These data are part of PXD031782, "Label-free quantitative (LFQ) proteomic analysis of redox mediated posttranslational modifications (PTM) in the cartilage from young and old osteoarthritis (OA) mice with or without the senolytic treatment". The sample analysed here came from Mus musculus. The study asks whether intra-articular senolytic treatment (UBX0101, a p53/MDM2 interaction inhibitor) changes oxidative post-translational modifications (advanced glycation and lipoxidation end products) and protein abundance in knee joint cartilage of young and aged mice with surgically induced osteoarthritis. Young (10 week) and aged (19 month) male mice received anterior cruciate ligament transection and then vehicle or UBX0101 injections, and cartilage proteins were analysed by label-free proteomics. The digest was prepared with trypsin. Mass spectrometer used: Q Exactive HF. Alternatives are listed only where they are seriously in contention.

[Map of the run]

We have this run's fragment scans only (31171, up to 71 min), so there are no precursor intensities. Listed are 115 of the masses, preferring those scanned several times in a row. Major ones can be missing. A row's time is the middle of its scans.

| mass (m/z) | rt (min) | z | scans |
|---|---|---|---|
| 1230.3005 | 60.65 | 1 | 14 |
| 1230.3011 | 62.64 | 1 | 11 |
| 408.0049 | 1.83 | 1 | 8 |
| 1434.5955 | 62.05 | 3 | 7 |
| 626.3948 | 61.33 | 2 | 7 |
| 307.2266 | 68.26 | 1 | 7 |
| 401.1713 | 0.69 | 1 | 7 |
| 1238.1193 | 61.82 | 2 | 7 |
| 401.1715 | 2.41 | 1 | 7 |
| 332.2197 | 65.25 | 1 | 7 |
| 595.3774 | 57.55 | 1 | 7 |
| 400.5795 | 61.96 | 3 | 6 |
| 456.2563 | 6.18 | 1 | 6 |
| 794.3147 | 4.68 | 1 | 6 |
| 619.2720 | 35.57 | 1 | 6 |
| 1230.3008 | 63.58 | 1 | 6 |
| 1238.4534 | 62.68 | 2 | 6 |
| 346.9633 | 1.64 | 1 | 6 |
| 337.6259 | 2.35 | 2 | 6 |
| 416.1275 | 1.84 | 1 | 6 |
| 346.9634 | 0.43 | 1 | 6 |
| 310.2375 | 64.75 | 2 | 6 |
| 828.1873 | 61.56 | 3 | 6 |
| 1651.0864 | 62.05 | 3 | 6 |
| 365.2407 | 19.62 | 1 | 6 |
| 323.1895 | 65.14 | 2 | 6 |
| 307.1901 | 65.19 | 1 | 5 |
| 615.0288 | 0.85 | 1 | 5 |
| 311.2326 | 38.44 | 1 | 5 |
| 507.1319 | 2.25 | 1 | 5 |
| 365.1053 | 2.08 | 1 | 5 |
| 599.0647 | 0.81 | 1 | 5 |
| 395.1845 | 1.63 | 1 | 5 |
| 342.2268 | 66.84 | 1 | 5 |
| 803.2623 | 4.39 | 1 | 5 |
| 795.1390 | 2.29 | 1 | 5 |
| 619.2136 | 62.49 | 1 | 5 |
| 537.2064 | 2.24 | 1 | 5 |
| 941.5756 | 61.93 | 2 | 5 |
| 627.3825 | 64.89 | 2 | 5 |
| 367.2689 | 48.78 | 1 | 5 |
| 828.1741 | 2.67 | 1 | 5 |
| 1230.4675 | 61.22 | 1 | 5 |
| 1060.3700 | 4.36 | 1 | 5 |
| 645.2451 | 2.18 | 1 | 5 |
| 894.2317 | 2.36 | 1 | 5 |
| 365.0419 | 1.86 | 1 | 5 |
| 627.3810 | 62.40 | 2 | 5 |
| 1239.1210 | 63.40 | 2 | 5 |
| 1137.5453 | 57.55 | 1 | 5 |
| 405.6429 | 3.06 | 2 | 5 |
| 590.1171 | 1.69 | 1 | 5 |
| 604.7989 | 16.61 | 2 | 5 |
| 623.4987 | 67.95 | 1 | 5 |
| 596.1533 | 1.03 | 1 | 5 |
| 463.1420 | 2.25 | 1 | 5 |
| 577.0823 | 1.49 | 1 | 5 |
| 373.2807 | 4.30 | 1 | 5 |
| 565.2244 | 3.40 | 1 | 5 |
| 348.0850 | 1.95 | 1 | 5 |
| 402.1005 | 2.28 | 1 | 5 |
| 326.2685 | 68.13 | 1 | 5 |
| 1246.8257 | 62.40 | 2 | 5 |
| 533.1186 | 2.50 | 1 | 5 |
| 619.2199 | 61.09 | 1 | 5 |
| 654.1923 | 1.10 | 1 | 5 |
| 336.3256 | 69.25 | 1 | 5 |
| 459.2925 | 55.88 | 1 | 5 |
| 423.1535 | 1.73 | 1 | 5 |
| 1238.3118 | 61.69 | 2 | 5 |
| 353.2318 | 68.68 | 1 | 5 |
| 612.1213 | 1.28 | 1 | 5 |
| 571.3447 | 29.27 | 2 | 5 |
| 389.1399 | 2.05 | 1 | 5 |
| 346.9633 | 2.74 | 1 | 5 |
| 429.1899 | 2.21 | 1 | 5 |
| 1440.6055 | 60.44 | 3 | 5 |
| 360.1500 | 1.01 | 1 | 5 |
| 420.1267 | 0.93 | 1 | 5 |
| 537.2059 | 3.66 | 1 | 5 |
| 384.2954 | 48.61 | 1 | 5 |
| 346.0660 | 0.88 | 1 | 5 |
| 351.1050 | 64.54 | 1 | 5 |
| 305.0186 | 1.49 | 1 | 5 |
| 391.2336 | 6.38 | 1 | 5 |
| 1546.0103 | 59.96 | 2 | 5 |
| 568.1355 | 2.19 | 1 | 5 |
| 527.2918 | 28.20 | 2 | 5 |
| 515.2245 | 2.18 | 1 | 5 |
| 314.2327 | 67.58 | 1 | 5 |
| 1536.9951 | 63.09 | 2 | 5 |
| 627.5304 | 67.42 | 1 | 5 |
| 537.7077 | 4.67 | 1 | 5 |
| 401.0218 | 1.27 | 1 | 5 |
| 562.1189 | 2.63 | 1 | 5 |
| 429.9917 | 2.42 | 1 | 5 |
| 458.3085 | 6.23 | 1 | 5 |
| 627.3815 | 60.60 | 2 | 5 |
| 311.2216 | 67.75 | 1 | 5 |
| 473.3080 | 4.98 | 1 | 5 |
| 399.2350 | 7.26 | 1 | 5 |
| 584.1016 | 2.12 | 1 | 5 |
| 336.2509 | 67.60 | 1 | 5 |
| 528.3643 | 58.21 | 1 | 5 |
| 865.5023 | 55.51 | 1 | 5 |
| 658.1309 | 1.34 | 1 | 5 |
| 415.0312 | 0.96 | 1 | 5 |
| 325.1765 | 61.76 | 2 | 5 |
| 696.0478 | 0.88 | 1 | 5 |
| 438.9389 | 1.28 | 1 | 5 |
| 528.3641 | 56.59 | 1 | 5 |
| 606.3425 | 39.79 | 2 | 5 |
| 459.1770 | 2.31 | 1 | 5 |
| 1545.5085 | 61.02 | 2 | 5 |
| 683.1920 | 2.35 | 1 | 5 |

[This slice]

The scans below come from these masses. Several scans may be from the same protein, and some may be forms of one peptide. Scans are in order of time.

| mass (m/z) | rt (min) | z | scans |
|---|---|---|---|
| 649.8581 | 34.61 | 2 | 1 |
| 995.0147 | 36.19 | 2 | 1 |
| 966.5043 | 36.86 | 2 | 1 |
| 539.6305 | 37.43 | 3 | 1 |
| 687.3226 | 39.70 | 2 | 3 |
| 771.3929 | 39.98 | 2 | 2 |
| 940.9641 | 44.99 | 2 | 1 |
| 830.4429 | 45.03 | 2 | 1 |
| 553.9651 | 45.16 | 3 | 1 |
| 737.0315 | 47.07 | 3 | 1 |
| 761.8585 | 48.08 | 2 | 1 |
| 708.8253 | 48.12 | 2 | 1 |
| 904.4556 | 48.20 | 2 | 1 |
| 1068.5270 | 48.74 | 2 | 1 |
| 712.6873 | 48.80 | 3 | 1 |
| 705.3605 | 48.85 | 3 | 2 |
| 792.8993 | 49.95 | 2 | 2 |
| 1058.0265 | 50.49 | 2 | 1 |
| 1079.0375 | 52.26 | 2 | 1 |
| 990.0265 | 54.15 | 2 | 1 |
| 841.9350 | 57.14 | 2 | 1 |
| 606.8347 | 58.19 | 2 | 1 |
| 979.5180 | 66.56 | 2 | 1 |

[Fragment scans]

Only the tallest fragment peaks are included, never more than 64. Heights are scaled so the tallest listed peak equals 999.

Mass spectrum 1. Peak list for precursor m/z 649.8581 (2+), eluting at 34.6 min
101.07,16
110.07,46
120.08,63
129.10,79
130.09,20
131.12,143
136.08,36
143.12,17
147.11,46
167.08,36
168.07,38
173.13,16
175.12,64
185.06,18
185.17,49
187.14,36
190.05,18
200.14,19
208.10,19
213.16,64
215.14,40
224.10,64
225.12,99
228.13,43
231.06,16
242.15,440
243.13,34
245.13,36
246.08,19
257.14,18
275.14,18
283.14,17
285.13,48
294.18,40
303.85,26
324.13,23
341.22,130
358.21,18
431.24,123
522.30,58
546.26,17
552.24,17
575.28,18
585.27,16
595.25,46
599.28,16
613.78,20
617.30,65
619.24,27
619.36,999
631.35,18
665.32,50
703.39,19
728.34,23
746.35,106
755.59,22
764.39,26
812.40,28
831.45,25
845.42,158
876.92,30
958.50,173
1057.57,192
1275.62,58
Assignment: IQVLVEADHFK
How sure: 0.99
Could also be: none found
Annotated peaks: imm. Q (101.07), imm. H (110.07), imm. F (120.08), y1-H2O (129.10), y1-NH3 (130.09), y1 (147.11), int. VL-CO (185.17), int. QV-CO (200.14), int. VL (213.16), b2-NH3 (225.12), int. QV (228.13), b2 (242.15), int. HF-CO (257.14), int. HF (285.13), y2 (294.18), int. ADH (324.13), b3 (341.22), y3 (431.24), y4 (546.26), y5-H2O (599.28), y5 (617.30), y6-H2O (728.34), y6 (746.35), y7 (845.42), y8 (958.50), y9 (1057.57)

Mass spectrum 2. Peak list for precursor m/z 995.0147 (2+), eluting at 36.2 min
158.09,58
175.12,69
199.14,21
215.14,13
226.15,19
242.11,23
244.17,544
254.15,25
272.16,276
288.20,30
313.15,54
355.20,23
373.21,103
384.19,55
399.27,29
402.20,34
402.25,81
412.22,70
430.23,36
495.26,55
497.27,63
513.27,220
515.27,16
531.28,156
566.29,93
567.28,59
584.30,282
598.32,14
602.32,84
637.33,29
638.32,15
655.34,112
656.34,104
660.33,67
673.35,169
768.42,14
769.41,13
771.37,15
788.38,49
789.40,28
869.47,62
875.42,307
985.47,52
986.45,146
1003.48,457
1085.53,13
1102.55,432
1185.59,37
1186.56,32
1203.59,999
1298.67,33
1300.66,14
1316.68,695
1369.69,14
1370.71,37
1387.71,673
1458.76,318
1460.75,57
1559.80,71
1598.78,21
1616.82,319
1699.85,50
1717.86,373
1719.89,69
Assignment: no confident match

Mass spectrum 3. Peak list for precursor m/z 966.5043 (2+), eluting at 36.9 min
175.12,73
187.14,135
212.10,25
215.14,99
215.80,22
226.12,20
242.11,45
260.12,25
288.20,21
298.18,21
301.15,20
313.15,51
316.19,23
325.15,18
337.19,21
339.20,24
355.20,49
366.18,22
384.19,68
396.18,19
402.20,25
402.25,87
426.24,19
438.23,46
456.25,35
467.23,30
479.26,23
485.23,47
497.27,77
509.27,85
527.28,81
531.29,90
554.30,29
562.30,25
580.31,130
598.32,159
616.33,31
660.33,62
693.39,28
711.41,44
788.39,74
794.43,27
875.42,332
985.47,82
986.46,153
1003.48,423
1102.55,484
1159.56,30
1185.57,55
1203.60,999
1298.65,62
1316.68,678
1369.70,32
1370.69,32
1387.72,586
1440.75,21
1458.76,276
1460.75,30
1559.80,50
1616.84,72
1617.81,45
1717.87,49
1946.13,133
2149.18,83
Assignment: TLTGTAALTVQSQEENLR
How sure: 0.99
Could also be: none found
Annotated peaks: y1 (175.12), a2 (187.14), b2 (215.14), int. TGT-H2O (242.11), int. TGT (260.12), y2 (288.20), b3-H2O (298.18), int. GTAA (301.15), b3 (316.19), b4-H2O (355.20), y3 (402.25), b5-H2O (456.25), b6-H2O (527.28), y4 (531.29), b7-H2O (598.32), b7 (616.33), y5 (660.33), b8-H2O (711.41), y6 (788.39), y7 (875.42), y8-H2O (985.47), y8-NH3 (986.46), y8 (1003.48), y9 (1102.55), y10 (1203.60), y11 (1316.68), y12-H2O (1369.70), y12-NH3 (1370.69), y12 (1387.72), y13-H2O (1440.75), y13 (1458.76), y14 (1559.80), y15 (1616.84), y16 (1717.87)

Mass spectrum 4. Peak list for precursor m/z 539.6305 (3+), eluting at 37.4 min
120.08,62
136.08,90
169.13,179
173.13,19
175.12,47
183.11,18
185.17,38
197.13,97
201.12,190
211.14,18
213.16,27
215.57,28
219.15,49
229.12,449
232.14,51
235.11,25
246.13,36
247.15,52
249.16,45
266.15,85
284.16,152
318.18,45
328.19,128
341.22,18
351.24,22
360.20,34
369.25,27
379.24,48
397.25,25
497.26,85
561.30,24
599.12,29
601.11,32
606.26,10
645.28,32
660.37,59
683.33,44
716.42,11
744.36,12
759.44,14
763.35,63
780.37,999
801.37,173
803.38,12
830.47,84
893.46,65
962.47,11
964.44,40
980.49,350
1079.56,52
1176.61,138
Assignment: VEVLPVSLPGEHGQR
How sure: 0.99
Could also be: none found
Annotated peaks: int. PV-CO (169.13), y1 (175.12), int. VL-CO (185.17), int. PV (197.13), a2 (201.12), int. LP (211.14), int. VL (213.16), b2 (229.12), int. PVS-H2O (266.15), int. PVS (284.16), b3 (328.19), y3 (360.20), int. LPVS (397.25), y4 (497.26), int. PGEHGQ (606.26), y6 (683.33), y7-NH3 (763.35), y7 (780.37), y8 (893.46), y9 (980.49), y10 (1079.56), y11 (1176.61)

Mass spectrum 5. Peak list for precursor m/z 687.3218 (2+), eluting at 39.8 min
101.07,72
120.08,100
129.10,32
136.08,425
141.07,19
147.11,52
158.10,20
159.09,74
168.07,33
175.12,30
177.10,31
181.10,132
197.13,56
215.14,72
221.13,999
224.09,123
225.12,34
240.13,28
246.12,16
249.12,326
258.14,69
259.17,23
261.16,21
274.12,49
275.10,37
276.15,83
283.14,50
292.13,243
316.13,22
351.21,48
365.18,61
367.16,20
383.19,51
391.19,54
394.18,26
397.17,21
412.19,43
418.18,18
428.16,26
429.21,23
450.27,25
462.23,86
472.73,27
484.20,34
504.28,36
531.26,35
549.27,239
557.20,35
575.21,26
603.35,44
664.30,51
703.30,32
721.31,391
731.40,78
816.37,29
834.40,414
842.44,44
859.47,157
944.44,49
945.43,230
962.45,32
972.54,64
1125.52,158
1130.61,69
Assignment: TFYQIGDSWEK
How sure: 0.99
Could also be: none found
Annotated peaks: imm. Q (101.07), imm. F (120.08), y1-H2O (129.10), imm. Y (136.08), y1 (147.11), imm. W (159.09), a2 (221.13), int. SW-CO (246.12), b2 (249.12), y2-H2O (258.14), int. SW (274.12), y2 (276.15), int. YQ (292.13), int. WE (316.13), b3-H2O (394.18), b3 (412.19), y3 (462.23), y8-H2O++ (472.73), y4-H2O (531.26), y4 (549.27), y5 (664.30), y6-H2O (703.30), y6 (721.31), y7 (834.40), y8-H2O (944.44), y8-NH3 (945.43), y9 (1125.52)
Likely also present: ELGTIQQVISER [z=2] - y1 (175.12), y3 (391.19), y4 (504.28), y5 (603.35), y6 (731.40), y7 (859.47), y8 (972.54), y10 (1130.61)

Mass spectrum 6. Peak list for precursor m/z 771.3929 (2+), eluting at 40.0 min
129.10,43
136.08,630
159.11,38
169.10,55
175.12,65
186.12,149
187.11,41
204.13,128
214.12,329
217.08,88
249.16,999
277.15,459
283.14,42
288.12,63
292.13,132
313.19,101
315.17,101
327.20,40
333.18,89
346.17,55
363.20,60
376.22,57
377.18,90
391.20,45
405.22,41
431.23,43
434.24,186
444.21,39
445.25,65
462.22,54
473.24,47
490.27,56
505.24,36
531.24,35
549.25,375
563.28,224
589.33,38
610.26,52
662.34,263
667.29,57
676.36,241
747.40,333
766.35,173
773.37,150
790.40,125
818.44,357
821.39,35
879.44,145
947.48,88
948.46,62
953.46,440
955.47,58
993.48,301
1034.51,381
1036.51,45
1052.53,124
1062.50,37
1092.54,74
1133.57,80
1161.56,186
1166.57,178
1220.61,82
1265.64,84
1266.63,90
Assignment: YIVNVYQISEEGK
How sure: 0.99
Could also be: none found
Annotated peaks: y1-H2O (129.10), imm. Y (136.08), y2-H2O (186.12), y2-NH3 (187.11), y2 (204.13), int. VN (214.12), int. SE (217.08), a2 (249.16), b2 (277.15), int. YQ (292.13), int. VNV (313.19), y3-H2O (315.17), int. IVN (327.20), y3 (333.18), b3 (376.22), int. NVY (377.18), int. VYQ (391.20), int. YQI (405.22), y4-H2O (444.21), y4 (462.22), b4-NH3 (473.24), b4 (490.27), int. NVYQ (505.24), y5-H2O (531.24), y5 (549.25), b5 (589.33), y6 (662.34), y7-NH3 (773.37), y7 (790.40), y8 (953.46), y9-H2O (1034.51), y9 (1052.53), y10 (1166.57), y11 (1265.64)

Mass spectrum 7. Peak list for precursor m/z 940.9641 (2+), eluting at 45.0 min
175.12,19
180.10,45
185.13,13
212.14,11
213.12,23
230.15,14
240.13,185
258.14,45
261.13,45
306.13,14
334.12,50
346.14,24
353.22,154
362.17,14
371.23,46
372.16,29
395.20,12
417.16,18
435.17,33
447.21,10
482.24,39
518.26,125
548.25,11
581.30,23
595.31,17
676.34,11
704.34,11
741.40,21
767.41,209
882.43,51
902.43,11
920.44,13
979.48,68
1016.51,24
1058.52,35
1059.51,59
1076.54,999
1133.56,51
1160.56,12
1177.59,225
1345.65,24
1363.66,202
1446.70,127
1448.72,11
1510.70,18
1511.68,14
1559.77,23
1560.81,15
Assignment: (+57.02)-VTIM(+15.99)WTPPDSVVSGYR
How sure: 0.70
Could also be: none found
Annotated peaks: y1 (175.12), a2 (230.15), b2-H2O (240.13), b2 (258.14), int. IM(+15.99) (261.13), int. M(+15.99)W-CO (306.13), int. M(+15.99)W (334.12), b3-H2O (353.22), int. TIM(+15.99) (362.17), b3 (371.23), y3 (395.20), int. M(+15.99)WT-H2O (417.16), int. M(+15.99)WT (435.17), int. IM(+15.99)W (447.21), y4 (482.24), b4 (518.26), int. TIM(+15.99)W (548.25), y5 (581.30), int. PPDSVV (595.31), b5 (704.34), b6-CH4SO (741.40), y7 (767.41), y8 (882.43), y9 (979.48), y10-H2O (1058.52), y10-NH3 (1059.51), y10 (1076.54), y11-NH3 (1160.56), y11 (1177.59), y12-H2O (1345.65), y12 (1363.66), y13-CH4SO (1446.70), y13 (1510.70)

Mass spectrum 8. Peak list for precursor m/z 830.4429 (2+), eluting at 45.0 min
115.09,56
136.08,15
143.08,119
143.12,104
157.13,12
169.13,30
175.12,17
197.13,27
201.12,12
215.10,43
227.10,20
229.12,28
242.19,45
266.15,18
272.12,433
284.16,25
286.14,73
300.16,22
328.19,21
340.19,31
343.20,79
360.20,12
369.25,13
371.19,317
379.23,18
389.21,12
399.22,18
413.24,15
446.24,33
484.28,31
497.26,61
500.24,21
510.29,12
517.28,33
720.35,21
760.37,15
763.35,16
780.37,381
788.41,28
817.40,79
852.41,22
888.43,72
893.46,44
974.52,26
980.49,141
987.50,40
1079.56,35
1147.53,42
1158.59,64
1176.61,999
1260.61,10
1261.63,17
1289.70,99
Against scan 4, the neutral mass is about 43.00 Da heavier. The peaks in common include that scan's y1, y3, y4, y7, y8, y9, y10 and y11. Shifted by that mass: that scan's b2 to 272.12, b3 to 371.19.
Assignment: (+43.01)-VEVLPVSLPGEHGQR
How sure: 0.85
Could also be: none found
Annotated peaks: a1 (115.09), b1 (143.08), int. PV-CO (169.13), y1 (175.12), int. PV (197.13), int. SL (201.12), int. EV (229.12), int. PVS-H2O (266.15), b2 (272.12), int. PVS (284.16), a3 (343.20), y3 (360.20), b3 (371.19), b4 (484.28), y4 (497.26), y7-NH3 (763.35), y7 (780.37), y8 (893.46), y9 (980.49), y10 (1079.56), y11-H2O (1158.59), y11 (1176.61), y12 (1289.70)

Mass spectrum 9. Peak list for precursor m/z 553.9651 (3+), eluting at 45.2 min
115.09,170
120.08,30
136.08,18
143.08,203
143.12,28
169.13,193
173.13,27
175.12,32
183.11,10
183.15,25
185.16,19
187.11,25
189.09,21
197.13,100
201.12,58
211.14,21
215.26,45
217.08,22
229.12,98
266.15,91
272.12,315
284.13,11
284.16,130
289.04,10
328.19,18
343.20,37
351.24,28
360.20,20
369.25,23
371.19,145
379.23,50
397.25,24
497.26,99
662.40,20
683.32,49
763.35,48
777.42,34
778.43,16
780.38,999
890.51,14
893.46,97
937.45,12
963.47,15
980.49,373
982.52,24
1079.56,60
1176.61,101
Same neutral mass as scan 8, in a different charge state and at about the same time. The peaks in common include that scan's y1, y3, y4, y7, y8, y9, y10 and y11.
Assignment: (+43.01)-VEVLPVSLPGEHGQR
How sure: 0.85
Could also be: none found
Annotated peaks: a1 (115.09), b1 (143.08), int. PV-CO (169.13), int. SL-CO (173.13), y1 (175.12), int. SL-H2O (183.11), int. LP-CO (183.15), int. VS (187.11), int. PV (197.13), int. SL (201.12), int. LP (211.14), int. EV (229.12), int. PVS-H2O (266.15), b2 (272.12), int. PGE (284.13), int. PVS (284.16), a3 (343.20), y3 (360.20), b3 (371.19), int. LPVS (397.25), y4 (497.26), y6 (683.32), y7-NH3 (763.35), y7 (780.38), y8 (893.46), y9-NH3 (963.47), y9 (980.49), y10 (1079.56), y11 (1176.61)

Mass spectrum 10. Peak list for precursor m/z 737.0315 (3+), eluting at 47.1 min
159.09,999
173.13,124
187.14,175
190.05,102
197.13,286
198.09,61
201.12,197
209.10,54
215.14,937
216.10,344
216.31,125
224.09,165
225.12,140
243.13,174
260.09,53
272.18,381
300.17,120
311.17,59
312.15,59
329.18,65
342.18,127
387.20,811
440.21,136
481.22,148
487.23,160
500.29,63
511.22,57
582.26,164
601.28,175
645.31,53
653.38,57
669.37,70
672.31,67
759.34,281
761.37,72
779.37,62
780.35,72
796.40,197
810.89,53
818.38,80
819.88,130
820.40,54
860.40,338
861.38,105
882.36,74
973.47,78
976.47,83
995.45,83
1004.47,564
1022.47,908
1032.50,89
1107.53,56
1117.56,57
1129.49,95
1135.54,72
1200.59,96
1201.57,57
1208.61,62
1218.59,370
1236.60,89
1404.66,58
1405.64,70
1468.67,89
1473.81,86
Assignment: EISQLGISGDITLTSANHAM(+15.99)I, carrying a sodium ion in place of a proton (+21.982 Da) at an undetermined site
How sure: 0.65
Could also be: EISQLGISGDITLTSANH(+15.99)AMI with a sodium ion in place of a proton (+21.982 Da) (unlocalised), 0.20
Annotated peaks for the leading candidate: int. IS-CO (173.13), int. SQ-H2O (198.09), int. IS (201.12), int. HA (209.10), a2 (215.14), int. SQ (216.10), b2-H2O (225.12), b2 (243.13), int. ISQ-H2O (311.17), b3-H2O (312.15), int. ISQ (329.18), b4-H2O (440.21), y4 (487.23), y5 (601.28), y6 (672.31), y7 (759.34), y8-CH4SO (796.40), y16-H2O++ (810.89), y16++ (819.88), y8 (860.40), y9 (973.47), b10-H2O (1004.47), b10 (1022.47), b11-H2O (1117.56), b11 (1135.54), a12 (1208.61), b12-H2O (1218.59), b12 (1236.60), y14-CH4SO (1404.66), y14 (1468.67)

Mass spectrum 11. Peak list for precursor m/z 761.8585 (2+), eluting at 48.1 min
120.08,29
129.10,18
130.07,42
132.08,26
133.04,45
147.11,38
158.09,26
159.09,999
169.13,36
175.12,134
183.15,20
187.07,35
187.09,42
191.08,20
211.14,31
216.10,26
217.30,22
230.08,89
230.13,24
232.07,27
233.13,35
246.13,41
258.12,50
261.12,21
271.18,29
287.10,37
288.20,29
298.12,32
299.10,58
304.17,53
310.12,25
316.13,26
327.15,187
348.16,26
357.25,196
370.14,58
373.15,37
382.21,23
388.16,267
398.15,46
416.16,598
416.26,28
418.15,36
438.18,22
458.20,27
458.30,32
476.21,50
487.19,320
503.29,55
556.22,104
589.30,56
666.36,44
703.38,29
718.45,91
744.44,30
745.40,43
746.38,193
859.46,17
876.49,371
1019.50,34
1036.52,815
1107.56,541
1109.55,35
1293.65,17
Assignment: (+43.01)-GEWAC(+57.02)IPYSQLR
How sure: 0.90
Could also be: none found
Annotated peaks: imm. C(cam) (133.04), y1-NH3 (158.09), imm. W (159.09), y1 (175.12), int. IP-CO (183.15), int. IP (211.14), int. SQ (216.10), b2 (230.08), int. WA-CO (230.13), int. AC(+57.02) (232.07), int. PY-CO (233.13), int. WA (258.12), int. PY (261.12), y2-NH3 (271.18), y2 (288.20), int. EW-H2O (298.12), int. EW (316.13), int. PYS (348.16), y6++ (382.21), a3 (388.16), b3-H2O (398.15), b3 (416.16), y3 (416.26), int. WAC(+57.02) (418.15), int. PYSQ (476.21), b4 (487.19), y4 (503.29), int. PYSQL (589.30), y5 (666.36), y6-H2O (745.40), y6-NH3 (746.38), y7-NH3 (859.46), y7 (876.49), y8-NH3 (1019.50), y8 (1036.52), y9 (1107.56), y10 (1293.65)

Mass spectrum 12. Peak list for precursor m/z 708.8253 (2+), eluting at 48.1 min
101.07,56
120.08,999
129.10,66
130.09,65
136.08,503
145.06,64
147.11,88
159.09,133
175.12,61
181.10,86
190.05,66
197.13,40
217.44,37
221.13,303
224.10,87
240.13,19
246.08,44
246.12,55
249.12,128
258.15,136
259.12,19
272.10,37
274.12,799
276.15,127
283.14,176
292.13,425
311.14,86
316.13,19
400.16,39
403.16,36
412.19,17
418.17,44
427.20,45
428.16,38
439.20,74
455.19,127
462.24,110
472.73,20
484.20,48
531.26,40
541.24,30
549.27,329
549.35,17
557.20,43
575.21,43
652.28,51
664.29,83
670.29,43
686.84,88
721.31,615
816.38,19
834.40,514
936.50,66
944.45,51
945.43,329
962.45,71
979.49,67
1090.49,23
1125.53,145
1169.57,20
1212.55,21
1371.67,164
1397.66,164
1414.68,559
Against scan 5, the neutral mass is about 43.01 Da heavier. Recurring here: that scan's y1, y2, y3, y4, y5, y6, y7 and y9. Moved by the same mass: that scan's b2 to 292.13, b3 to 455.19.
Assignment: (+43.01)-TFYQIGDSWEK
How sure: 0.90
Could also be: none found
Annotated peaks: imm. Q (101.07), imm. F (120.08), y1-H2O (129.10), y1-NH3 (130.09), imm. Y (136.08), b1 (145.06), y1 (147.11), imm. W (159.09), y2-H2O (258.15), b2-H2O (274.12), y2 (276.15), int. FY-CO (283.14), b2 (292.13), int. FY (311.14), int. WE (316.13), int. SWE (403.16), a3 (427.20), int. FYQ (439.20), b3 (455.19), y3 (462.24), y8-H2O++ (472.73), y4-H2O (531.26), y4 (549.27), y5 (664.29), y6 (721.31), y7-H2O (816.38), y7 (834.40), y8-H2O (944.45), y8-NH3 (945.43), y8 (962.45), y9 (1125.53)

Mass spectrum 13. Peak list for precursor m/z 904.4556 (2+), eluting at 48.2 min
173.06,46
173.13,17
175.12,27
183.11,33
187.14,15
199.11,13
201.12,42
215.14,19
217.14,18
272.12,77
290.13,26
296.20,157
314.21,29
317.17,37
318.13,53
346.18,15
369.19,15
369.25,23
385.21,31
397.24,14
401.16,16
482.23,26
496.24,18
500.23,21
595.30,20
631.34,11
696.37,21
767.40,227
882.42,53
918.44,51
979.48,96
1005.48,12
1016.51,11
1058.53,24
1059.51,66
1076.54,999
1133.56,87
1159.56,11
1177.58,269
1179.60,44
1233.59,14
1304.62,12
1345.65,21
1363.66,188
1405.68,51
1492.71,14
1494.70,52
Assignment: VTIMWTPPDSVVSGYR
How sure: 0.99
Could also be: none found
Annotated peaks: a2 (173.13), y1 (175.12), b2-H2O (183.11), int. TI-CO (187.14), int. TP (199.11), b2 (201.12), int. TI (215.14), int. MW-CO (290.13), b3-H2O (296.20), b3 (314.21), int. MW (318.13), int. TIM (346.18), y4 (482.23), int. PPDSV (496.24), int. PPDSVV (595.30), y7 (767.40), y9 (979.48), y10-H2O (1058.53), y10-NH3 (1059.51), y10 (1076.54), y11 (1177.58), y12-H2O (1345.65), y12 (1363.66), y13 (1494.70)

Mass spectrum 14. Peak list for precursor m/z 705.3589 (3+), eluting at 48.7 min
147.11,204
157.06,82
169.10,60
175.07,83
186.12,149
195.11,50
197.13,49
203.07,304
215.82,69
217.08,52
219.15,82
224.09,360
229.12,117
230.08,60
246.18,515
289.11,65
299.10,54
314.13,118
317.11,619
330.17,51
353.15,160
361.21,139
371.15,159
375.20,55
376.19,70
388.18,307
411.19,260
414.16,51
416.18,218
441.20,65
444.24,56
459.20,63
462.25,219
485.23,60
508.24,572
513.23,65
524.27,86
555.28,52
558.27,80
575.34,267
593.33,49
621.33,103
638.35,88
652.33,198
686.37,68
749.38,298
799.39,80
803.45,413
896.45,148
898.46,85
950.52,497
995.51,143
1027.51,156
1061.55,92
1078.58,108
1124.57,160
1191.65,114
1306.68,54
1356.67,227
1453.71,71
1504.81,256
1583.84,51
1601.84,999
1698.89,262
Assignment: SDNVPPPTDLQFVELTDVK
How sure: 0.99
Could also be: none found
Annotated peaks: y1 (147.11), a2 (175.07), int. PP (195.11), int. VP (197.13), b2 (203.07), int. TD (217.08), int. DL (229.12), int. DN (230.08), y2 (246.18), a3 (289.11), b3-H2O (299.10), int. PTD (314.13), b3 (317.11), int. TDL (330.17), y3 (361.21), int. QFV (375.20), int. FVE (376.19), a4 (388.18), int. PPTD (411.19), b4 (416.18), int. ELTD (459.20), y4 (462.25), a5 (485.23), int. PPPTD (508.24), b5 (513.23), int. PPTDL (524.27), int. PTDLQ (555.28), y5 (575.34), int. PPPTDL (621.33), int. PPTDLQ (652.33), y6-H2O (686.37), y7 (803.45), y8 (950.52), y9-NH3 (1061.55), y9 (1078.58), y10 (1191.65), y11 (1306.68), y14-H2O (1583.84), y14 (1601.84), y15 (1698.89)

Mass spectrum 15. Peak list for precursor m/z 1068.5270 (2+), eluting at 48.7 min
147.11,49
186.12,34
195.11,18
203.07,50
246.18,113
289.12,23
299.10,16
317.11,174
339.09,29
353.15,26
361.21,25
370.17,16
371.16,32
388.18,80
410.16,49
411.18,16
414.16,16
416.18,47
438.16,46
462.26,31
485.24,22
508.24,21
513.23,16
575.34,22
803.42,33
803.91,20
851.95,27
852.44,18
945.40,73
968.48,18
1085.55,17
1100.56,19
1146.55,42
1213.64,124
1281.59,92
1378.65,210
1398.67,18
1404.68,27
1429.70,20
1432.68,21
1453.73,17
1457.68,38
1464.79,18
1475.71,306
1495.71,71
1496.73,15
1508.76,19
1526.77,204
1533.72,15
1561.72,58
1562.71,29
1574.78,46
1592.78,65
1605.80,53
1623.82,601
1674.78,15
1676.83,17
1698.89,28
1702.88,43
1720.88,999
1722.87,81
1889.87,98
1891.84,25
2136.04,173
Against scan 14, this peptide measures about 21.98 Da heavier. Recurring here: scan 14's b3, b4, b5, y1, y2, y3, y4 and y5. Shifted by that mass: that scan's y9 to 1100.56, y10 to 1213.64, y14 to 1623.82, y15 to 1720.88.
Assignment: SDNVPPPTDLQFVELTDVK + a sodium ion in place of a proton (+21.982 Da) (site open)
How sure: 0.90
Could also be: none found
Annotated peaks: y1 (147.11), int. PP (195.11), b2 (203.07), y2 (246.18), a3 (289.12), b3-H2O (299.10), b3 (317.11), y3 (361.21), a4 (388.18), b4 (416.18), y4 (462.26), a5 (485.24), int. PPPTD (508.24), b5 (513.23), y5 (575.34), y14-NH3++ (803.91), y15-NH3++ (852.44), y9 (1100.56), b11-H2O (1146.55), y10 (1213.64), y13-H2O (1508.76), y13 (1526.77), a14 (1533.72), b14 (1561.72), y14 (1623.82), y15-H2O (1702.88), y15 (1720.88), prec (2136.04)

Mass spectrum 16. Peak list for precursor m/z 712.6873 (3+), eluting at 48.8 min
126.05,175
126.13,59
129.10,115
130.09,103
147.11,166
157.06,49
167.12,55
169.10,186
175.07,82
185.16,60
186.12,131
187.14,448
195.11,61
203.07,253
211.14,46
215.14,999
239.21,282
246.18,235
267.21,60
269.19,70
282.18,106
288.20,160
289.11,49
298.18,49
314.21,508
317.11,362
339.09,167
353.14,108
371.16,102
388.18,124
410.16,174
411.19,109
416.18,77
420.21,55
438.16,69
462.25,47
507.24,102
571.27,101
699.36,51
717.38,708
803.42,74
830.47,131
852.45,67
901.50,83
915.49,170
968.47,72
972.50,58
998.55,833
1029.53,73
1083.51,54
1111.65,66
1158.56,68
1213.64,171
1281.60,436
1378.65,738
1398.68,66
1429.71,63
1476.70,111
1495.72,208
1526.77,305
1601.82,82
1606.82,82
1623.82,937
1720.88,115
Same neutral mass as scan 15, in a different charge state and at about the same time. Shared peaks include that scan's b4, y1, y2, y4, y10, y13, y14 and y15.
Assignment: SDNVPPPTDLQFVELTDVK plus a sodium ion in place of a proton (+21.982 Da), site not determined
How sure: 0.90
Could also be: none found
Annotated peaks: y1-H2O (129.10), y1-NH3 (130.09), y1 (147.11), a2 (175.07), b2 (203.07), y2 (246.18), a3 (289.11), b3 (317.11), a4 (388.18), int. PPTD (411.19), b4 (416.18), y4 (462.25), y8 (972.50), y10 (1213.64), y12 (1429.71), y13 (1526.77), y14 (1623.82), y15 (1720.88)

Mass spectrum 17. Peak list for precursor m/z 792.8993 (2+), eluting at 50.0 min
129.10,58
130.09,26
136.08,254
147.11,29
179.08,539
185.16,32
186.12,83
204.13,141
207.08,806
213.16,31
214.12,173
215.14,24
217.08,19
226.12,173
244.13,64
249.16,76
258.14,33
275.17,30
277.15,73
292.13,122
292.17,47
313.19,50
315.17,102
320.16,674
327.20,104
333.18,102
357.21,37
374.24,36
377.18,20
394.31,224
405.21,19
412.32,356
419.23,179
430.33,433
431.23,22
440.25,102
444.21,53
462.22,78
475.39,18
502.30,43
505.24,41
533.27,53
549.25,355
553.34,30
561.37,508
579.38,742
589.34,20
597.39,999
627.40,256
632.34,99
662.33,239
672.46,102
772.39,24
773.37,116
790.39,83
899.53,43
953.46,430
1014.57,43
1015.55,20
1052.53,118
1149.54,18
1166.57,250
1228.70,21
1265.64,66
Relative to scan 6, this peptide measures about 43.01 Da heavier. Shared peaks include that scan's y4, y5, y6, y7, y8, y9, y10 and y11. Moved by the same mass: scan 6's b2 to 320.16, b3 to 419.23, b4 to 533.27, b5 to 632.34.
Assignment: (+43.01)-YIVNVYQISEEGK
How sure: 0.90
Could also be: none found
Annotated peaks: y1-H2O (129.10), y1-NH3 (130.09), imm. Y (136.08), y1 (147.11), a1 (179.08), int. IV-CO (185.16), y2-H2O (186.12), y2 (204.13), b1 (207.08), int. IV (213.16), int. VN (214.12), int. SE (217.08), int. YQ (292.13), a2 (292.17), int. VNV (313.19), y3-H2O (315.17), b2 (320.16), int. IVN (327.20), y3 (333.18), int. NVY (377.18), int. YQI (405.21), b3 (419.23), y4-H2O (444.21), y4 (462.22), int. NVYQ (505.24), b4 (533.27), y5 (549.25), b5 (632.34), y6 (662.33), y7-H2O (772.39), y7-NH3 (773.37), y7 (790.39), y8 (953.46), y9 (1052.53), y10-NH3 (1149.54), y10 (1166.57), y11 (1265.64)

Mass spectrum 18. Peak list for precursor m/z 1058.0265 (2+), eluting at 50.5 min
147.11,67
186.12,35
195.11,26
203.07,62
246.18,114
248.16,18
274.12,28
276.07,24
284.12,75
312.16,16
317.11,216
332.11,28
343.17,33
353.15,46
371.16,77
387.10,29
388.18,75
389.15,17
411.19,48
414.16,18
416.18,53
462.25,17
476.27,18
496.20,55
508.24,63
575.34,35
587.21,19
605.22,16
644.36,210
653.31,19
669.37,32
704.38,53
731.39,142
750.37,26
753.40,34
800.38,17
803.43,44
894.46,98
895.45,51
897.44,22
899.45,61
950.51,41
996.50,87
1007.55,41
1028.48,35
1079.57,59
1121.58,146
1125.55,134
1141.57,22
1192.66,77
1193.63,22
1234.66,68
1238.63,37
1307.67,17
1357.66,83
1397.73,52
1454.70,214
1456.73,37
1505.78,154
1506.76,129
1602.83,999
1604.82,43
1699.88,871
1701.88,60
Compared with scan 14, this peptide measures about 0.98 Da heavier. The peaks in common include that scan's b2, b3, b4, y1, y2, y4, y5 and y8. Moved by the same mass: scan 14's y9 to 1079.57, y10 to 1192.66, y11 to 1307.67, y14 to 1602.83, y15 to 1699.88.
Assignment: SDNVPPPTDLQ(+0.98)FVELTDVK
How sure: 0.99
Could also be: none found
Annotated peaks: y1 (147.11), int. PP (195.11), b2 (203.07), y2 (246.18), b3 (317.11), a4 (388.18), int. PPTD (411.19), b4 (416.18), y4 (462.25), b5-NH3 (496.20), int. PPPTD (508.24), y5 (575.34), int. PPTDLQ(+0.98) (653.31), y6 (704.38), y13++ (753.40), y8 (950.51), y9 (1079.57), y10 (1192.66), y11 (1307.67), y13 (1505.78), y14 (1602.83), y15 (1699.88)

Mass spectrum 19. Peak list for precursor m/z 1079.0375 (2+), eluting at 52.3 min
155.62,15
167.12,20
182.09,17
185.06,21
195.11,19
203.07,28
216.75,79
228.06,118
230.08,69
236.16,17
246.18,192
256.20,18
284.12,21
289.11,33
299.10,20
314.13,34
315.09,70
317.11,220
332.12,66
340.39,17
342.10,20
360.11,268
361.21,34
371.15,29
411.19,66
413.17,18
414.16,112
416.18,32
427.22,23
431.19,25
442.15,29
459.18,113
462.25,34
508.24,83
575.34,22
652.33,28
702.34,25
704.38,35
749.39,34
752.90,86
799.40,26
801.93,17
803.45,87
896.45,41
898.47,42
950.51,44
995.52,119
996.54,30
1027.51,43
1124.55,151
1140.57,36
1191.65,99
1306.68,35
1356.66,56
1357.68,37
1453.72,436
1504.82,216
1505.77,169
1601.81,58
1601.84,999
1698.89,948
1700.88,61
Relative to scan 14, the neutral mass is about 43.01 Da heavier. The peaks in common include that scan's y4, y5, y7, y8, y10, y11, y14 and y15. Moved by the same mass: that scan's b3 to 360.11, b4 to 459.18.
Assignment: (+43.01)-SDNVPPPTDLQFVELTDVK
How sure: 0.65
Could also be: none found
Annotated peaks: int. PP-CO (167.12), int. PP (195.11), b2-H2O (228.06), int. DN (230.08), y2 (246.18), int. PTD (314.13), a3 (332.12), b3-H2O (342.10), b3 (360.11), y3 (361.21), int. PPTD (411.19), a4 (431.19), b4-NH3 (442.15), b4 (459.18), y4 (462.25), int. PPPTD (508.24), y5 (575.34), int. PPTDLQ (652.33), int. PTDLQF (702.34), y6 (704.38), y13++ (752.90), y7 (803.45), y8 (950.51), y10 (1191.65), y11 (1306.68), y14 (1601.84), y15 (1698.89)

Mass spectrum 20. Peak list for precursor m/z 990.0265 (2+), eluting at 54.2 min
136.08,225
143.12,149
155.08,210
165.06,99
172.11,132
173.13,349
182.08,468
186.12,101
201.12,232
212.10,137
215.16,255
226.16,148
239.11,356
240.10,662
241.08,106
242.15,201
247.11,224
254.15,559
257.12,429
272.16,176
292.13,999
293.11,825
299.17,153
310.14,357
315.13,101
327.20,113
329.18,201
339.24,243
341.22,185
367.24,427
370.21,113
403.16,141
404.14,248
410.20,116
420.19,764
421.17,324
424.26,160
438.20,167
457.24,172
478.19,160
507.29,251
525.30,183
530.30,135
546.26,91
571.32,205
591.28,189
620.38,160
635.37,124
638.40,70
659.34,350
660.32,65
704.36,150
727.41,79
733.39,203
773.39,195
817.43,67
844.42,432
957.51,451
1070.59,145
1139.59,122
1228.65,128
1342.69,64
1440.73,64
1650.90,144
Assignment: GLTPGVIYEGQLISIQQY
How sure: 0.90
Could also be: none found
Annotated peaks: imm. Y (136.08), a2 (143.12), y1 (182.08), b3-H2O (254.15), b3 (272.16), y2-H2O (292.13), y2-NH3 (293.11), int. GQL (299.17), y2 (310.14), int. EGQ (315.13), int. SIQ (329.18), int. PGVI (367.24), int. IQQ (370.21), y3-H2O (420.19), y3-NH3 (421.17), y3 (438.20), int. SIQQ (457.24), int. YEGQ (478.19), b6-H2O (507.29), b6 (525.30), int. PGVIY (530.30), b7-H2O (620.38), int. PGVIYE (659.34), y6-H2O (733.39), b12 (1228.65)

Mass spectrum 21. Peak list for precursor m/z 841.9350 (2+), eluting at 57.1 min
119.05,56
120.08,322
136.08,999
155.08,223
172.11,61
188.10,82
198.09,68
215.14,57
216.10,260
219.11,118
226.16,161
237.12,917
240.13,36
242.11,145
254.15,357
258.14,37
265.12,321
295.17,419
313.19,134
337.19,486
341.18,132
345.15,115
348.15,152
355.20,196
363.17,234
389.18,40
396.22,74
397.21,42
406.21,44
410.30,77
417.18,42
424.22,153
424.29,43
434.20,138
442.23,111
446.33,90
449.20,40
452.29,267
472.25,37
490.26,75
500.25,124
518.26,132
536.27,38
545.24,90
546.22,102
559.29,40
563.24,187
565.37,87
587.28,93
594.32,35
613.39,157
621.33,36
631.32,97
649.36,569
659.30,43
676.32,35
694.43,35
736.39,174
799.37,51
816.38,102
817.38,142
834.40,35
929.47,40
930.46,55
Assignment: NTFAEITGLSPGVTYL
How sure: 0.99
Could also be: none found
Annotated peaks: imm. F (120.08), imm. Y (136.08), int. PG (155.08), a2 (188.10), b2-H2O (198.09), int. IT (215.14), b2 (216.10), int. FA (219.11), int. TY-CO (237.12), int. GLS-H2O (240.13), int. SPG (242.11), int. PGV (254.15), int. GLS (258.14), int. TY (265.12), y2 (295.17), int. SPGV (341.18), b3-H2O (345.15), int. GLSP (355.20), b3 (363.17), y3 (396.22), a4 (406.21), b4-NH3 (417.18), b4 (434.20), int. TFAE (449.20), b5-H2O (545.24), b5-NH3 (546.22), b5 (563.24), y6 (649.36), b6-NH3 (659.30), y7 (736.39), b8-H2O (816.38), b8-NH3 (817.38), b8 (834.40), b9-H2O (929.47), b9-NH3 (930.46)

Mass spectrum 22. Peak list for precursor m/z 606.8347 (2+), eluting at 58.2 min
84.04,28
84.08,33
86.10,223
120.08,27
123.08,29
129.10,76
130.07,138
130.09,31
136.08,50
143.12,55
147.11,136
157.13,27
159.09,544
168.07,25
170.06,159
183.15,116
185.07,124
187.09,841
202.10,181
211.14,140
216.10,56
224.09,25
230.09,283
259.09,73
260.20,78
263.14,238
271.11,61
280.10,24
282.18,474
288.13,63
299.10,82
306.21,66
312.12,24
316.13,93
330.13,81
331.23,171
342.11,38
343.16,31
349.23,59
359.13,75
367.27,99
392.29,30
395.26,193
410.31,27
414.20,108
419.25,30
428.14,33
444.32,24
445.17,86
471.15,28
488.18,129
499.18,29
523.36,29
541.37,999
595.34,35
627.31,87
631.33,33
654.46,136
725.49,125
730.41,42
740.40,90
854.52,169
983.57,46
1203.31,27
Assignment: (+43.01)-WEEAIPLALK
How sure: 0.90
Could also be: none found
Annotated peaks: imm. E-H2O (84.04), imm. K-NH3 (84.08), imm. L/I (86.10), y1-H2O (129.10), y1-NH3 (130.09), y1 (147.11), imm. W (159.09), int. IP-CO (183.15), a1 (202.10), int. IP (211.14), b1 (230.09), int. EE (259.09), y2 (260.20), int. AIP (282.18), int. EEA-H2O (312.12), int. EEA (330.13), y3 (331.23), b2 (359.13), int. AIPL (395.26), y4 (444.32), b3 (488.18), y5 (541.37), y6 (654.46), y7 (725.49), y8 (854.52), y9 (983.57)

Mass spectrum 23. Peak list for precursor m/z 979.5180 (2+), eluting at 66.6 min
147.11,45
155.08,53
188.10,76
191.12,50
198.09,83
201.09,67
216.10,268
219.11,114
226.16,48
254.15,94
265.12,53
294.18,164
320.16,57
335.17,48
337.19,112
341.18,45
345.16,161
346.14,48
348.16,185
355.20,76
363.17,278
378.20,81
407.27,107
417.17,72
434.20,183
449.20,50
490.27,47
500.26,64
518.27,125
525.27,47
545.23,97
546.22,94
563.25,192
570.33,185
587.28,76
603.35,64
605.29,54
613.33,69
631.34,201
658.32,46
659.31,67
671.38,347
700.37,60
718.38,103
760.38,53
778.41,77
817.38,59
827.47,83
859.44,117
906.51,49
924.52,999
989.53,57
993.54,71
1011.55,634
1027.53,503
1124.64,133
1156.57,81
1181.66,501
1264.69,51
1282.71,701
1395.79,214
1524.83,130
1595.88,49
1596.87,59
Compared with scan 21, the neutral mass is about 275.17 Da heavier. Shared peaks include that scan's b2, b3, b4 and b5. Moved by the same mass: scan 21's y2 to 570.33 (y4 here), y3 to 671.38 (y5 here), y6 to 924.52 (y8 here), y7 to 1011.55 (y9 here).
Assignment: NTFAEITGLSPGVTYLFK
How sure: 0.99
Could also be: none found
Annotated peaks: y1 (147.11), int. PG (155.08), a2 (188.10), int. FA-CO (191.12), b2-H2O (198.09), int. AE (201.09), b2 (216.10), int. FA (219.11), int. PGV (254.15), int. TY (265.12), y2 (294.18), int. TFA (320.16), a3 (335.17), int. SPGV (341.18), b3-H2O (345.16), b3-NH3 (346.14), int. FAE (348.16), int. GLSP (355.20), b3 (363.17), int. TYL (378.20), y3 (407.27), b4-NH3 (417.17), b4 (434.20), int. TFAE (449.20), int. PGVTY (518.27), int. TYLF (525.27), b5-H2O (545.23), b5-NH3 (546.22), b5 (563.25), y4 (570.33), b6-H2O (658.32), b6-NH3 (659.31), y5 (671.38), b8-NH3 (817.38), y7 (827.47), y8-H2O (906.51), y8 (924.52), y9-H2O (993.54), y9 (1011.55), y10 (1124.64), y11 (1181.66), y12-H2O (1264.69), y12 (1282.71), y13 (1395.79), y14 (1524.83), y15 (1595.88)

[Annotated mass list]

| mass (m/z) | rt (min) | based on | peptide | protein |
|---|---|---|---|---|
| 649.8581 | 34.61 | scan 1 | IQVLVEADHFK | Lgals3 |
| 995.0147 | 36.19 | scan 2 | unknown | - |
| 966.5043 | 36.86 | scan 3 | TLTGTAALTVQSQEENLR | Lta4h |
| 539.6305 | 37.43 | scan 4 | VEVLPVSLPGEHGQR | Fn1 |
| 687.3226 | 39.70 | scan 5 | TFYQIGDSWEK | Fn1 |
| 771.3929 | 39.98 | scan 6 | YIVNVYQISEEGK | Fn1 |
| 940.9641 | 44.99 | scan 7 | (+57.02)-VTIM(+15.99)WTPPDSVVSGYR (uncertain) | Fn1, if the peptide is right |
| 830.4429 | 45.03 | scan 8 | (+43.01)-VEVLPVSLPGEHGQR | Fn1 |
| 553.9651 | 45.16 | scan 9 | (+43.01)-VEVLPVSLPGEHGQR | Fn1 |
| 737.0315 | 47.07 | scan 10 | EISQLGISGDITLTSANHAM(+15.99)I + a sodium ion in place of a proton (+21.982 Da) (site open) (site uncertain) | Lgals3 |
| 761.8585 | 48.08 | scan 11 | (+43.01)-GEWAC(+57.02)IPYSQLR | Fn1 |
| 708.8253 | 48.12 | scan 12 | (+43.01)-TFYQIGDSWEK | Fn1 |
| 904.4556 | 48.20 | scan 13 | VTIMWTPPDSVVSGYR | Fn1 |
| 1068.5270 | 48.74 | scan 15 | SDNVPPPTDLQFVELTDVK with a sodium ion in place of a proton (+21.982 Da) (unlocalised) | Fn1 |
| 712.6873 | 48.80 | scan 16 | SDNVPPPTDLQFVELTDVK, carrying a sodium ion in place of a proton (+21.982 Da) at an undetermined site | Fn1 |
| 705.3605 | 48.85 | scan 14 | SDNVPPPTDLQFVELTDVK | Fn1 |
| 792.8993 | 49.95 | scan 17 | (+43.01)-YIVNVYQISEEGK | Fn1 |
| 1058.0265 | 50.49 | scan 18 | SDNVPPPTDLQ(+0.98)FVELTDVK | Fn1 |
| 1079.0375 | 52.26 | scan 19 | (+43.01)-SDNVPPPTDLQFVELTDVK (uncertain) | Fn1, if the peptide is right |
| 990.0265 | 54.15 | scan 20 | GLTPGVIYEGQLISIQQY | Fn1 |
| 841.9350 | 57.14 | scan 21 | NTFAEITGLSPGVTYL | Fn1 |
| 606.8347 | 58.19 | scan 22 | (+43.01)-WEEAIPLALK | Lta4h |
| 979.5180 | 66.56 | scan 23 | NTFAEITGLSPGVTYLFK | Fn1 |

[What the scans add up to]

- Scans 1 and 10: 2 peptides of Galectin-3 (Lgals3, P16110). These scans cover residues 214-224 and 244-264 of its 264 residues.
- Scans 3 and 22: 2 peptides of Leukotriene A-4 hydrolase (Lta4h, P24527). These scans cover residues 34-51 and 548-557 of its 611 residues.
- Scans 4, 5, 6, 8, 9, 11, 12, 13, 14, 15, 16, 17, 18, 20, 21 and 23: 9 peptides of Fibronectin (Fn1, P11276). These scans cover residues 504-515, 568-578, 670-687, 785-797, 903-952 and 958-975 of its 2477 residues. Scans 7 and 19 may belong here too.